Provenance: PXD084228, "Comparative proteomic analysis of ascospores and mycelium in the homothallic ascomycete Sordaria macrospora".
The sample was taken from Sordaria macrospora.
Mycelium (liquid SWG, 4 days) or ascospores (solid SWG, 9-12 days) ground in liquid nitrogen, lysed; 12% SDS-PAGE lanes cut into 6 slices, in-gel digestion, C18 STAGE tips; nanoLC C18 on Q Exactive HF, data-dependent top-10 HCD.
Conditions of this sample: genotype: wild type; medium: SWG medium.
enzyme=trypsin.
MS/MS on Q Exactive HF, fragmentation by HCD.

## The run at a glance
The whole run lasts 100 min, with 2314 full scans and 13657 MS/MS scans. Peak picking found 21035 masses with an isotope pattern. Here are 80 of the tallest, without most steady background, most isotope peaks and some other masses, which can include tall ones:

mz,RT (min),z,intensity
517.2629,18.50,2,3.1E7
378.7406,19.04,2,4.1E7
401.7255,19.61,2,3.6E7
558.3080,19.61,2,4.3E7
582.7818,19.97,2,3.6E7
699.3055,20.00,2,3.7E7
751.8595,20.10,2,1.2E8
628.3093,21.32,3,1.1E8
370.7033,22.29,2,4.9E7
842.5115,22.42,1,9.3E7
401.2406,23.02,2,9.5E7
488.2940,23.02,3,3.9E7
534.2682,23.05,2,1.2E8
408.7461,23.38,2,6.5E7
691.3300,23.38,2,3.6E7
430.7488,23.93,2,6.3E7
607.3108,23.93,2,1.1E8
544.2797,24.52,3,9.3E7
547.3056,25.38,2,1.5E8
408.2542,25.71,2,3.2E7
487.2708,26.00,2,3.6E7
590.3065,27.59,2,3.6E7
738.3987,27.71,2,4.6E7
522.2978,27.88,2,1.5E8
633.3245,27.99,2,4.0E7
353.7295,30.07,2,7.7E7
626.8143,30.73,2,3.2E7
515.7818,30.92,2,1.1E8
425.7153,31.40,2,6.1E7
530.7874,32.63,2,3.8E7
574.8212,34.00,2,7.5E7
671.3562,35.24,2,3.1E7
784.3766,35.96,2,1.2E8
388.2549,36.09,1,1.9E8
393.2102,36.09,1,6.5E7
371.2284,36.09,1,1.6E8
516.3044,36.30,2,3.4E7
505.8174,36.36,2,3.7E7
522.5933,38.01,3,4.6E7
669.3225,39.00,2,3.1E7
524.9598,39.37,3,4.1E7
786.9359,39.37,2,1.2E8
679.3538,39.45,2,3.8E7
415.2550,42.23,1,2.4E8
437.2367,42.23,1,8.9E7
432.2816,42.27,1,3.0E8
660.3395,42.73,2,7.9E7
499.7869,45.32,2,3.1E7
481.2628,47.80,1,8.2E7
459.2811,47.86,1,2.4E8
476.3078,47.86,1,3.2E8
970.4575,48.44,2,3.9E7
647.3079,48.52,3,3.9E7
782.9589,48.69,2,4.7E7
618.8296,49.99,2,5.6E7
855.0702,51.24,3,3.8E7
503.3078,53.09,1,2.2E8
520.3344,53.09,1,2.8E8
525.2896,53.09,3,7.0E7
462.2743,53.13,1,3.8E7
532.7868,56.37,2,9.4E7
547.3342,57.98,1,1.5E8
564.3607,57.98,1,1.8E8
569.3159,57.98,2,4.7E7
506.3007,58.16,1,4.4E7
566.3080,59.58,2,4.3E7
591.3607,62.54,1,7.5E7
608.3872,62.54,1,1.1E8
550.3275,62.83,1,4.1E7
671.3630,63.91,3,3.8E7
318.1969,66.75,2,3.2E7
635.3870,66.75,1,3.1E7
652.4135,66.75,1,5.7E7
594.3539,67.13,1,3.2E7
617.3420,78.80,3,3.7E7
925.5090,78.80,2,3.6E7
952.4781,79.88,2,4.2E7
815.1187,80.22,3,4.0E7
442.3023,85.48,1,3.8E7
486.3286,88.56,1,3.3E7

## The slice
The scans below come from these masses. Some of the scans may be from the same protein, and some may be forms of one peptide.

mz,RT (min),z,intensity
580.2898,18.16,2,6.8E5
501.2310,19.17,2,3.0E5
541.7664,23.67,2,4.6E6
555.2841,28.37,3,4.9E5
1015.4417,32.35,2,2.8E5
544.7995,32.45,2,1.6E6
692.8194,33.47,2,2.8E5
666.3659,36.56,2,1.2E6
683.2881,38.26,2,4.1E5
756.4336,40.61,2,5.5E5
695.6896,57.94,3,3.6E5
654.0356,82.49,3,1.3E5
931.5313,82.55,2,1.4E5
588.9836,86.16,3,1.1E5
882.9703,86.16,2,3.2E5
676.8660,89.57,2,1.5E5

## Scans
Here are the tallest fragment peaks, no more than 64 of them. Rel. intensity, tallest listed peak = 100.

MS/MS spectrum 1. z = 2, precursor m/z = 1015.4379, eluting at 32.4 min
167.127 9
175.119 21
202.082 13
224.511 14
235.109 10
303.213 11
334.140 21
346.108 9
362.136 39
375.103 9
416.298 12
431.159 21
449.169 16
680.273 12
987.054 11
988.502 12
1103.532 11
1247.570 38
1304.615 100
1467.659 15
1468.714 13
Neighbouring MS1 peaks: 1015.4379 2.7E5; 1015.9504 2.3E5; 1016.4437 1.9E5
Hits:
- (+42.01)-GDFSNYGGSDEENAEIKR [99%]
Source protein: Pre-mRNA-processing factor 39 (SMACR_04574, A0A8S9A5R6)
Fragment assignments: y1 at 175.119, int(SN) at 202.082, int(FS) at 235.109, y2 at 303.213, a3 at 334.140, b3 at 362.136, y3 at 416.298, b4-H2O at 431.159, b4 at 449.169, y8 at 988.502, y9 at 1103.532, y11 at 1247.570, y12 at 1304.615, y13 at 1467.659

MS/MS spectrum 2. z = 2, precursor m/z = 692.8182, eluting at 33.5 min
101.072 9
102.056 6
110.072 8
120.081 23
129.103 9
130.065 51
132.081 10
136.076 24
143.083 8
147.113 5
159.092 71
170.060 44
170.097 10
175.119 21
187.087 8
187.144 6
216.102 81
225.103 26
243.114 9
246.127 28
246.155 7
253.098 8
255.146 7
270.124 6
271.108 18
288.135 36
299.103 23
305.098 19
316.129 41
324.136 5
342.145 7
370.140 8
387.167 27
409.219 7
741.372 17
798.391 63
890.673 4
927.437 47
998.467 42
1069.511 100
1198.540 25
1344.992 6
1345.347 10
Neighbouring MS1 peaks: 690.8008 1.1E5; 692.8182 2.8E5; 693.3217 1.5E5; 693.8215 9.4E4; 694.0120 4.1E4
Hits:
- WEAAEGGFQYAR [99%]
Source protein: MTHFR SAM-binding regulatory domain-containing protein (SMACR_00862, A0A8S9A7I5)
Fragment assignments: imm(Q) at 101.072, imm(E) at 102.056, imm(F) at 120.081, imm(Y) at 136.076, int(AA) at 143.083, imm(W) at 159.092, y1 at 175.119, y2 at 246.155, a2 at 288.135, b2 at 316.129, b3 at 387.167, y3 at 409.219, y6 at 741.372, y7 at 798.391, y8 at 927.437, y9 at 998.467, y10 at 1069.511, y11 at 1198.540

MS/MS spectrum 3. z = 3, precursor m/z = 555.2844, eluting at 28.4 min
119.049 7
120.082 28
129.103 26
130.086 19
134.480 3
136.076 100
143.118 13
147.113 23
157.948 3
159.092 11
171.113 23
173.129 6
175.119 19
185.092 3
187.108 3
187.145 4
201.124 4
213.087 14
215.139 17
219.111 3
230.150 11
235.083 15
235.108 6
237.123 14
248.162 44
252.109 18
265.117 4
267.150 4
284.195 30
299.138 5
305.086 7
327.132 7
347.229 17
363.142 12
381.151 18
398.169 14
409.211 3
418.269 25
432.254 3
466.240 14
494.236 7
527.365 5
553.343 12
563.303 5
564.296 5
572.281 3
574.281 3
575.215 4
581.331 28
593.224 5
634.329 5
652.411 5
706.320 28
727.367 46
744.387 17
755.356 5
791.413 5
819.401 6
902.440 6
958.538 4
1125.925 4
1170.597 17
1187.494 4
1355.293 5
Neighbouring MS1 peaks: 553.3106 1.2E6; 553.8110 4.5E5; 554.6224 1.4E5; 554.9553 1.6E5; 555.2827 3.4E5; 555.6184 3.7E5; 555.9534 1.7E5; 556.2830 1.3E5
Hits:
- IENHPDITYYAVTK [99%]
Source protein: MTHFR SAM-binding regulatory domain-containing protein (SMACR_00862, A0A8S9A7I5)
Fragment assignments: y1-H2O at 129.103, y1-NH3 at 130.086, imm(Y) at 136.076, int(AV-CO) at 143.118, y1 at 147.113, int(AV) at 171.113, int(PD-CO) at 185.092, y4-NH3++ at 201.124, int(PD) at 213.087, a2 at 215.139, y2-H2O at 230.150, int(YA) at 235.108, int(TY-CO) at 237.123, y2 at 248.162, int(NH) at 252.109, int(TY) at 265.117, int(YY-CO) at 299.138, int(YY) at 327.132, y3 at 347.229, int(ENH-H2O) at 363.142, int(ENH) at 381.151, int(YYA) at 398.169, y4 at 418.269, a4 at 466.240, b4 at 494.236, y5-NH3 at 564.296, y5 at 581.331, b6 at 706.320, y6-NH3 at 727.367, y6 at 744.387, b7 at 819.401, b8-H2O at 902.440, y8 at 958.538, y10 at 1170.597

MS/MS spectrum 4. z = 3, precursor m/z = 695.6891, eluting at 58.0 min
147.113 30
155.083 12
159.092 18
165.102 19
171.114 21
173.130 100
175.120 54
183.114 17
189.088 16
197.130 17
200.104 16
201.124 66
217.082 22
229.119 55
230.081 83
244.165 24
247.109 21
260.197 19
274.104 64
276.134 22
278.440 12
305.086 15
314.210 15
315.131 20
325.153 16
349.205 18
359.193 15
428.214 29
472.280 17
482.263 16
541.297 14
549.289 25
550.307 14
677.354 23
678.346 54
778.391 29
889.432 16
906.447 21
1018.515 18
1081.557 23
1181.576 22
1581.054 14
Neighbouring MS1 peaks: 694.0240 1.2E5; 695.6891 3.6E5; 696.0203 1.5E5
Hits:
- IDAQLYTVFQQTQAETTK [99%]
Source protein: Pre-mRNA-processing factor 39 (SMACR_04574, A0A8S9A5R6)
Fragment assignments: y1 at 147.113, a2 at 201.124, b2 at 229.119, int(DAQ) at 315.131, y3 at 349.205, b4 at 428.214, b5 at 541.297, y5 at 549.289, y6 at 677.354, y7 at 778.391, y8-NH3 at 889.432, y8 at 906.447, y10 at 1181.576

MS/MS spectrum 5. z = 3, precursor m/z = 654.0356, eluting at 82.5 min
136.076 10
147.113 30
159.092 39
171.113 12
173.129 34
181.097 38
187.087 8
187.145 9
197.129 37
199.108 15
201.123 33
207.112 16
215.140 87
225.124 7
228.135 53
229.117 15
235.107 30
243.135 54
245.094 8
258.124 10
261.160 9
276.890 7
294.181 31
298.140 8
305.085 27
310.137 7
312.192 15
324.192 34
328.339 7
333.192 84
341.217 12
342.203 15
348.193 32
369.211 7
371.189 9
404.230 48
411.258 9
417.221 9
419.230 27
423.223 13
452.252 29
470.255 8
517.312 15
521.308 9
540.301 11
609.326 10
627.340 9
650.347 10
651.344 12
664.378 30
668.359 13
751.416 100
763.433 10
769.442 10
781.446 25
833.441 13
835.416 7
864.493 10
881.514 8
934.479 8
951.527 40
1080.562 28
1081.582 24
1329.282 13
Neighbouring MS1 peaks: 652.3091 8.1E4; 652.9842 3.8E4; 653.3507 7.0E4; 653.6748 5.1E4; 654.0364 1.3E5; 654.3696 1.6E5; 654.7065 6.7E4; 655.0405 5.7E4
Hits:
- EIVQPTIVESISFLAWK [99%]
Source protein: MTHFR SAM-binding regulatory domain-containing protein (SMACR_00862, A0A8S9A7I5)
Fragment assignments: y1 at 147.113, imm(W) at 159.092, int(PT-CO) at 171.113, int(SI-CO) at 173.129, int(PT-H2O) at 181.097, int(PT) at 199.108, int(SI) at 201.123, int(SF-CO) at 207.112, a2 at 215.140, b2-H2O at 225.124, int(VQ) at 228.135, int(VE) at 229.117, int(SF) at 235.107, b2 at 243.135, int(AW) at 258.124, int(FL) at 261.160, int(PTI-H2O) at 294.181, int(PTI) at 312.192, b3-H2O at 324.192, y2 at 333.192, int(IVQ) at 341.217, b3 at 342.203, int(ISF) at 348.193, y3 at 404.230, int(PTIV) at 411.258, int(SFLA) at 419.230, b4-H2O at 452.252, b4 at 470.255, y4 at 517.312, y14+++ at 540.301, b6-H2O at 650.347, b6-NH3 at 651.344, y5 at 664.378, b6 at 668.359, y6 at 751.416, b7-H2O at 763.433, b7 at 781.446, y7 at 864.493, y8 at 951.527, y9 at 1080.562

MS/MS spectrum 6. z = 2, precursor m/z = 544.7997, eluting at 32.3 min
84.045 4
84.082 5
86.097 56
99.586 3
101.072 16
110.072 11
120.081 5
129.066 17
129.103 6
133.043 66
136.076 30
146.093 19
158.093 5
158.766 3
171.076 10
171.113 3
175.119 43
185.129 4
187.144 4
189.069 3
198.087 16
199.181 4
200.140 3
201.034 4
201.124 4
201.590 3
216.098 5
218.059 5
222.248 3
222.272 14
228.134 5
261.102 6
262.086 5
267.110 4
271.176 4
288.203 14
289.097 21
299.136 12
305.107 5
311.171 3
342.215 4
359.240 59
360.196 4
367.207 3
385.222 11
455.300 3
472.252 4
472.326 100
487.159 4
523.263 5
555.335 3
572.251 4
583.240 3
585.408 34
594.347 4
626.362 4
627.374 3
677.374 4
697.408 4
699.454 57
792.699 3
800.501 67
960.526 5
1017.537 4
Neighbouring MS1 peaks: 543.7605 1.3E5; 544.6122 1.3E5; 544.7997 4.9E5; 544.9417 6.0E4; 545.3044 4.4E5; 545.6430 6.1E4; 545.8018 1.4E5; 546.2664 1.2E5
Hits:
- AGC(+57.02)TNILALR [99%]
Source protein: MTHFR SAM-binding regulatory domain-containing protein (SMACR_00862, A0A8S9A7I5)
Fragment assignments: imm(L/I) at 86.097, a2 at 101.072, b2 at 129.066, imm(C(cam)) at 133.043, y1-NH3 at 158.093, y1 at 175.119, int(LA) at 185.129, int(TN-H2O) at 198.087, int(NI-CO) at 200.140, int(TN) at 216.098, int(GC(+57.02)) at 218.059, int(NI) at 228.134, a3 at 261.102, int(C(+57.02)T) at 262.086, y2-NH3 at 271.176, y2 at 288.203, b3 at 289.097, y3-NH3 at 342.215, y3 at 359.240, y4-NH3 at 455.300, y8-NH3++ at 472.252, y4 at 472.326, b5-NH3 at 487.159, y5 at 585.408, y6 at 699.454, y7 at 800.501, y8 at 960.526

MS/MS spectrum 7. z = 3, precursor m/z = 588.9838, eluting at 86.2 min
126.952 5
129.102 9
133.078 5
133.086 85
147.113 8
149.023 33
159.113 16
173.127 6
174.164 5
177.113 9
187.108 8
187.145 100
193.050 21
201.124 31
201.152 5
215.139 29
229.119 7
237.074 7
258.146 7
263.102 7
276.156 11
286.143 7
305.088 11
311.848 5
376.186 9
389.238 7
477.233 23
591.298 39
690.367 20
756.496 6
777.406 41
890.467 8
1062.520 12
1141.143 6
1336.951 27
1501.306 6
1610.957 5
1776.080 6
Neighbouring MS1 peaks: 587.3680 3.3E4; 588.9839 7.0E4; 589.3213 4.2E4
Hits:
- TIFDILGDLSVSDLEK [99%]
Source protein: MTHFR SAM-binding regulatory domain-containing protein (SMACR_00862, A0A8S9A7I5)
Fragment assignments: y1-H2O at 129.102, y1 at 147.113, int(SV-CO) at 159.113, int(LS-CO) at 173.127, int(SV) at 187.108, a2 at 187.145, int(LS) at 201.124, b2 at 215.139, int(DI) at 229.119, y2-H2O at 258.146, int(FD) at 263.102, y2 at 276.156, int(IFD) at 376.186, y3 at 389.238, b4 at 477.233, y5 at 591.298, y6 at 690.367, y7 at 777.406, y10 at 1062.520

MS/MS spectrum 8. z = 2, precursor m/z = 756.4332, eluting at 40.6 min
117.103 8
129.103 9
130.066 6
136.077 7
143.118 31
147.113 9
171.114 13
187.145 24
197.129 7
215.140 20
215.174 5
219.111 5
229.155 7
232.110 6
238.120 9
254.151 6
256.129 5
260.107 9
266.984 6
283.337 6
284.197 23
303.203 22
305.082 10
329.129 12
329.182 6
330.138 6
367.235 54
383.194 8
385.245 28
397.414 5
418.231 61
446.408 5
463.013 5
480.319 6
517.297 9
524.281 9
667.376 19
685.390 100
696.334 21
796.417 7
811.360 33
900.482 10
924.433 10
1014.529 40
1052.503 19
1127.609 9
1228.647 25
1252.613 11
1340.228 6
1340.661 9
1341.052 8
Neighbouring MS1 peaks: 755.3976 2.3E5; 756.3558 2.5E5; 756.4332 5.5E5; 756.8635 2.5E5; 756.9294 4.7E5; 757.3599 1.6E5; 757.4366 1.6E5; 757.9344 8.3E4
Hits:
- GLITINSQPAVN(+0.98)GVK [99%]
Source protein: MTHFR SAM-binding regulatory domain-containing protein (SMACR_00862, A0A8S9A7I5)
Fragment assignments: y1-H2O at 129.103, a2 at 143.118, y1 at 147.113, b2 at 171.114, int(IT-CO) at 187.145, int(IT-H2O) at 197.129, int(IT) at 215.140, y2-NH3 at 229.155, b3 at 284.197, y3 at 303.203, int(TIN) at 329.182, b4-H2O at 367.235, int(PAVN(+0.98)) at 383.194, b4 at 385.245, y4 at 418.231, b5-H2O at 480.319, y5 at 517.297, y7 at 685.390, y8-NH3 at 796.417, y9 at 900.482, y10 at 1014.529, y11 at 1127.609, y12 at 1228.647

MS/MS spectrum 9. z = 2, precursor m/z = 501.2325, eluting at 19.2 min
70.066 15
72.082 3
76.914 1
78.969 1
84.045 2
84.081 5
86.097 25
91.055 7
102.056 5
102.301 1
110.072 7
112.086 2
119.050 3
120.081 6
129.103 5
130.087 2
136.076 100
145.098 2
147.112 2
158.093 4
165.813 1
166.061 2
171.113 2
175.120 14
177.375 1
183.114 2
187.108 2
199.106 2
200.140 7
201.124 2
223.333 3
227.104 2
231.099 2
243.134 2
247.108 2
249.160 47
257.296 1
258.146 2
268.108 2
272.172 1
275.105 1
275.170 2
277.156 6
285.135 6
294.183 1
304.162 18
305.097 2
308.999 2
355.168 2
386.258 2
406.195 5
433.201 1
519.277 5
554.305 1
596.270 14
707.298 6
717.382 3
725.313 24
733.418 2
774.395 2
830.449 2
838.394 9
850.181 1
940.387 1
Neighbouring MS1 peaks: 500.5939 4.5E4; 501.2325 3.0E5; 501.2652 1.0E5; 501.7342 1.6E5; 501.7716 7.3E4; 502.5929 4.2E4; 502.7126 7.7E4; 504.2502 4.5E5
Hits:
- YLEYEER [99%]
Source protein: Pre-mRNA-processing factor 39 (SMACR_04574, A0A8S9A5R6)
Fragment assignments: imm(E-H2O) at 84.045, imm(L/I) at 86.097, imm(E) at 102.056, imm(R-NH3) at 112.086, imm(Y) at 136.076, y1-NH3 at 158.093, y1 at 175.120, int(LE) at 243.134, a2 at 249.160, b2 at 277.156, y2 at 304.162, b3 at 406.195, y3 at 433.201, y4 at 596.270, y5-H2O at 707.298, y5 at 725.313, y6 at 838.394

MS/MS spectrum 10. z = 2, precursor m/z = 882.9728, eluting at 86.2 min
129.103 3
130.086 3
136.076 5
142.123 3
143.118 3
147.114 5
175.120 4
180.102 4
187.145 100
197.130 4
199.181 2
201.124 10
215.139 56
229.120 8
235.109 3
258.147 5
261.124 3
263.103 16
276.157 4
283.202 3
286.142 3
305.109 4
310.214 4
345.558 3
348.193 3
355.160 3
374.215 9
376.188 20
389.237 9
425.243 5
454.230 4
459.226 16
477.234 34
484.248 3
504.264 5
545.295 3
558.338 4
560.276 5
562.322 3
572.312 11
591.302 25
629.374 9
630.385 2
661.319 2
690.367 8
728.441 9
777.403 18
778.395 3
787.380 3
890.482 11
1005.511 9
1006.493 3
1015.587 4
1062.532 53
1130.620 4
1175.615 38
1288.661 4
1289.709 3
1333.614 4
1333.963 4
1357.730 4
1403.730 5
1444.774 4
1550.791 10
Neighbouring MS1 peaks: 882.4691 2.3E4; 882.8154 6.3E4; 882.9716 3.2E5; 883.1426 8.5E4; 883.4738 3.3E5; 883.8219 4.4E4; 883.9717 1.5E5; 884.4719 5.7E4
Same neutral mass as scan 7, in a different charge state and at about the same time. Shared peaks include that scan's b4, y1, y2, y3, y5, y6, y7 and y10.
Hits:
- TIFDILGDLSVSDLEK [99%]
Source protein: MTHFR SAM-binding regulatory domain-containing protein (SMACR_00862, A0A8S9A7I5)
Fragment assignments: y1-H2O at 129.103, y1-NH3 at 130.086, y1 at 147.114, a2 at 187.145, b2-H2O at 197.130, int(LS) at 201.124, b2 at 215.139, int(DI) at 229.120, int(FD-CO) at 235.109, y2-H2O at 258.147, int(FD) at 263.103, y2 at 276.157, int(LGD) at 286.142, int(IFD) at 376.188, y3 at 389.237, b4-H2O at 459.226, b4 at 477.234, y4 at 504.264, b5-H2O at 572.312, y5 at 591.302, y6 at 690.367, y7 at 777.403, y8 at 890.482, y9 at 1005.511, y10 at 1062.532, y11 at 1175.615, y13 at 1403.730, y14 at 1550.791

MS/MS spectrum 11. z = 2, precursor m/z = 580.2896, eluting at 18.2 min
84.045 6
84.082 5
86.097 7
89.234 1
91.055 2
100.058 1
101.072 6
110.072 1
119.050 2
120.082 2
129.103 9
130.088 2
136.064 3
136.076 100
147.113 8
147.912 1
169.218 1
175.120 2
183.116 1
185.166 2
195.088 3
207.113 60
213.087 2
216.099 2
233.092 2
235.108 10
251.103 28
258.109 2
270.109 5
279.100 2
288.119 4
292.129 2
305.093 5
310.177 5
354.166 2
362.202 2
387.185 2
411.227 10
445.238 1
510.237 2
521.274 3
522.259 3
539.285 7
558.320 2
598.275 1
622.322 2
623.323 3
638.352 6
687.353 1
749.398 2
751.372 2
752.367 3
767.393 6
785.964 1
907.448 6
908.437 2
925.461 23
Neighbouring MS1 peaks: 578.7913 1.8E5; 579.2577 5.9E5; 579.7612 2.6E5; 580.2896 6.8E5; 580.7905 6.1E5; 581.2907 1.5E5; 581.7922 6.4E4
Hits:
- AYGTEVQTYK [99%]
Source protein: fructose-2,6-bisphosphate 2-phosphatase (SMACR_08713, A0A8S8ZIY7)
Fragment assignments: imm(E-H2O) at 84.045, imm(K-NH3) at 84.082, imm(Q) at 101.072, y1-H2O at 129.103, y1-NH3 at 130.088, imm(Y) at 136.076, y1 at 147.113, a2 at 207.113, b2 at 235.108, int(GTE-H2O) at 270.109, int(GTE) at 288.119, b3 at 292.129, y2 at 310.177, int(GTEV) at 387.185, y3 at 411.227, y4-H2O at 521.274, y4-NH3 at 522.259, y4 at 539.285, y5 at 638.352, y6 at 767.393, y8-H2O at 907.448, y8-NH3 at 908.437, y8 at 925.461

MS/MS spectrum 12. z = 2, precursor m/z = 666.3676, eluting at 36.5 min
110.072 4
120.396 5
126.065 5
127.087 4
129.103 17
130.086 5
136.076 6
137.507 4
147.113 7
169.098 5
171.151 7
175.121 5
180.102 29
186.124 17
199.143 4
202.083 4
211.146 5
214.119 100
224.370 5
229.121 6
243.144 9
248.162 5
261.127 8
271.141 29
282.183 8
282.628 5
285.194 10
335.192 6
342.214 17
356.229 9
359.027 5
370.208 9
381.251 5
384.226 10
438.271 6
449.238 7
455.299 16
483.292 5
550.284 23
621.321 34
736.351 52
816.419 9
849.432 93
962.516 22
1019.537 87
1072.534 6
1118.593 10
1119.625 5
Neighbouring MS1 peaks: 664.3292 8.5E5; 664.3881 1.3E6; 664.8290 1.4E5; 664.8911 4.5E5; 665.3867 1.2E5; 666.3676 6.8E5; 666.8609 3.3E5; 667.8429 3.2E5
Hits:
- GGVVGILDATNSTK [99%]
Source protein: fructose-2,6-bisphosphate 2-phosphatase (SMACR_08713, A0A8S8ZIY7)
Fragment assignments: y1-H2O at 129.103, y1-NH3 at 130.086, y1 at 147.113, int(VV-CO) at 171.151, a3 at 186.124, int(VV) at 199.143, int(NS) at 202.083, b3 at 214.119, y2 at 248.162, y3 at 335.192, a5 at 342.214, b5 at 370.208, y4 at 449.238, a6 at 455.299, b6 at 483.292, y5 at 550.284, y6 at 621.321, y7 at 736.351, y8 at 849.432, y9 at 962.516, y10 at 1019.537

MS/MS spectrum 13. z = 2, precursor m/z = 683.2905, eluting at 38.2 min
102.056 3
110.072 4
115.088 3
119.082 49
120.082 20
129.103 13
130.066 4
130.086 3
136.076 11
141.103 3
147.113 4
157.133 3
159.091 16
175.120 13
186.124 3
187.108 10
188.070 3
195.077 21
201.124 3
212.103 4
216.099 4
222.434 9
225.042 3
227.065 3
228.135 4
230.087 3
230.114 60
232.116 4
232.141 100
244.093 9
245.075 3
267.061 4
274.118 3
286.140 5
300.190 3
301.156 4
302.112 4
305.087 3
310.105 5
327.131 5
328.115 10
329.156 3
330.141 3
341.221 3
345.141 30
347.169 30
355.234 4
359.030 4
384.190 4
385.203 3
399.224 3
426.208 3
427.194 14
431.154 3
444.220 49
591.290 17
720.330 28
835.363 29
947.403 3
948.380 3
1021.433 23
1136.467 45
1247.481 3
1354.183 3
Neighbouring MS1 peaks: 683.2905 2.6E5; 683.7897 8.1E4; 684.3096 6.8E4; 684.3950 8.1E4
Hits:
- TQDWDEFPN(+0.98)GR [98%]
Source protein: MTHFR SAM-binding regulatory domain-containing protein (SMACR_00862, A0A8S9A7I5)
Fragment assignments: imm(E) at 102.056, imm(F) at 120.082, imm(W) at 159.091, y1 at 175.120, b2-H2O at 212.103, int(QD-CO) at 216.099, int(DE-H2O) at 227.065, b2 at 230.114, y2 at 232.141, int(QD) at 244.093, int(DE) at 245.075, int(DW-CO) at 274.118, int(DW) at 302.112, b3-H2O at 327.131, b3-NH3 at 328.115, y3-H2O at 329.156, y3-NH3 at 330.141, b3 at 345.141, y3 at 347.169, y4-H2O at 426.208, y4-NH3 at 427.194, int(WDE) at 431.154, y4 at 444.220, y5 at 591.290, y6 at 720.330, y7 at 835.363, y8 at 1021.433, y9 at 1136.467

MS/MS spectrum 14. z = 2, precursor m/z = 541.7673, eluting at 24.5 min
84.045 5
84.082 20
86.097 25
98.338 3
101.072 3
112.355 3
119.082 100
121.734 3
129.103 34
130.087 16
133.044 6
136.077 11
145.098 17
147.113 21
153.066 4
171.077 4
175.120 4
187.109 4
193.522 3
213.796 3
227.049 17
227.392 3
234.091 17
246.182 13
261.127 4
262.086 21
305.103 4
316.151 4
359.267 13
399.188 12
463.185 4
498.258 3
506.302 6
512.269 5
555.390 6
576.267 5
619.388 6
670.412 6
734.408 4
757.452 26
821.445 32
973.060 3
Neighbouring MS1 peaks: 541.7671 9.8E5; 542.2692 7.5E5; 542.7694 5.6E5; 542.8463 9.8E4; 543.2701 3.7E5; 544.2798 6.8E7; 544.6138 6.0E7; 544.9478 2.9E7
Hits: unknown

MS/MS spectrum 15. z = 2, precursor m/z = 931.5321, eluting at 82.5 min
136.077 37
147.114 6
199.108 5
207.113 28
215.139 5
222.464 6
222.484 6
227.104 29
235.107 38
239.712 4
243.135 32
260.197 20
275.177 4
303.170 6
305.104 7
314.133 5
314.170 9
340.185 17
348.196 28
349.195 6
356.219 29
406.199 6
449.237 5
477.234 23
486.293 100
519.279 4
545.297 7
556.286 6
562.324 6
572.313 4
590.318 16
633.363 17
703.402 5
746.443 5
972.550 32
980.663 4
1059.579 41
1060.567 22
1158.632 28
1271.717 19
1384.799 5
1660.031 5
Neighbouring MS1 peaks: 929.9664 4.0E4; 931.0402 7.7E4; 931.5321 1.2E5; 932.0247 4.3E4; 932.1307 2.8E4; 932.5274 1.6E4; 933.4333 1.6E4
Hits:
- AYLELLVSPELFPEIK isolated at M+1 [99%]
Source protein: MTHFR SAM-binding regulatory domain-containing protein (SMACR_00862, A0A8S9A7I5)
Fragment assignments: imm(Y) at 136.077, y1 at 147.114, int(PE-CO) at 199.108, a2 at 207.113, int(LE-CO) at 215.139, int(PE) at 227.104, b2 at 235.107, int(LE) at 243.135, y2 at 260.197, int(SPE) at 314.133, int(PEL) at 340.185, b3 at 348.196, int(LEL) at 356.219, int(YLE) at 406.199, a4 at 449.237, b4 at 477.234, y4 at 486.293, int(YLEL) at 519.279, a5 at 562.324, b5-H2O at 572.313, b5 at 590.318, y5 at 633.363, b6 at 703.402, y6 at 746.443, y8 at 972.550, y9 at 1059.579, y10 at 1158.632, y11 at 1271.717, y12 at 1384.799

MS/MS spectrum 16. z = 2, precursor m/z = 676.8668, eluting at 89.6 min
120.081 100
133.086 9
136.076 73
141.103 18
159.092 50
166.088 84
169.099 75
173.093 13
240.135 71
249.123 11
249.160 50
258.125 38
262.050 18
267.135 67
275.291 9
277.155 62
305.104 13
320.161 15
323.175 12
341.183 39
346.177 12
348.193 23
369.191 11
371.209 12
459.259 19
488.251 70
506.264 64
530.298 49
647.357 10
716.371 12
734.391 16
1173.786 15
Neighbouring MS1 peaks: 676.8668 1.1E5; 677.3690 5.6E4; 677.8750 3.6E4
Hits:
- YLAWLSIPAATF [99%]
Source protein: fructose-2,6-bisphosphate 2-phosphatase (SMACR_08713, A0A8S8ZIY7)
Fragment assignments: imm(F) at 120.081, imm(Y) at 136.076, int(PA-CO) at 141.103, imm(W) at 159.092, y1 at 166.088, int(PA) at 169.099, int(AT) at 173.093, int(PAA) at 240.135, y2-H2O at 249.123, a2 at 249.160, int(AW) at 258.125, y2 at 267.135, b2 at 277.155, y3-H2O at 320.161, int(PAAT) at 341.183, b3 at 348.193, int(LAW) at 371.209, y5-H2O at 488.251, y5 at 506.264, b5 at 647.357, b6-H2O at 716.371, b6 at 734.391

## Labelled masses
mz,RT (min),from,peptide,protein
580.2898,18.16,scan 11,AYGTEVQTYK,"fructose-2,6-bisphosphate 2-phosphatase (A0A8S8ZIY7)"
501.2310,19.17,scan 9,YLEYEER,Pre-mRNA-processing factor 39 (A0A8S9A5R6)
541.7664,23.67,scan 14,unassigned,-
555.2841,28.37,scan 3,IENHPDITYYAVTK,MTHFR SAM-binding regulatory domain-containing protein (A0A8S9A7I5)
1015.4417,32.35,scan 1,(+42.01)-GDFSNYGGSDEENAEIKR,Pre-mRNA-processing factor 39 (A0A8S9A5R6)
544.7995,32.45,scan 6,AGC(+57.02)TNILALR,MTHFR SAM-binding regulatory domain-containing protein (A0A8S9A7I5)
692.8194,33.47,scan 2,WEAAEGGFQYAR,MTHFR SAM-binding regulatory domain-containing protein (A0A8S9A7I5)
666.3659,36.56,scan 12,GGVVGILDATNSTK,"fructose-2,6-bisphosphate 2-phosphatase (A0A8S8ZIY7)"
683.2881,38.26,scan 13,TQDWDEFPN(+0.98)GR,MTHFR SAM-binding regulatory domain-containing protein (A0A8S9A7I5)
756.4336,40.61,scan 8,GLITINSQPAVN(+0.98)GVK,MTHFR SAM-binding regulatory domain-containing protein (A0A8S9A7I5)
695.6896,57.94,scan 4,IDAQLYTVFQQTQAETTK,Pre-mRNA-processing factor 39 (A0A8S9A5R6)
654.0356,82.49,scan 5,EIVQPTIVESISFLAWK,MTHFR SAM-binding regulatory domain-containing protein (A0A8S9A7I5)
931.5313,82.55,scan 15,AYLELLVSPELFPEIK isolated at M+1,MTHFR SAM-binding regulatory domain-containing protein (A0A8S9A7I5)
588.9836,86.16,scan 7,TIFDILGDLSVSDLEK,MTHFR SAM-binding regulatory domain-containing protein (A0A8S9A7I5)
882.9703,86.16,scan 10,TIFDILGDLSVSDLEK,MTHFR SAM-binding regulatory domain-containing protein (A0A8S9A7I5)
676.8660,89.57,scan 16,YLAWLSIPAATF,"fructose-2,6-bisphosphate 2-phosphatase (A0A8S8ZIY7)"

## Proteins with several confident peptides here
- Scans 1, 4 and 9: 3 peptides of Pre-mRNA-processing factor 39 (SMACR_04574, A0A8S9A5R6). These scans cover residues 2-19, 153-159 and 237-254 of its 589 residues.
- Scans 2, 3, 5, 6, 7, 8, 10, 13 and 15: 8 peptides of MTHFR SAM-binding regulatory domain-containing protein (SMACR_00862, A0A8S9A7I5). These scans cover residues 65-74, 84-95, 299-309, 388-402, 421-436, 439-452, 477-493 and 539-554 of its 568 residues.
- Scans 11, 12 and 16: 3 peptides of fructose-2,6-bisphosphate 2-phosphatase (SMACR_08713, A0A8S8ZIY7). These scans cover residues 39-50, 97-110 and 407-416 of its 447 residues.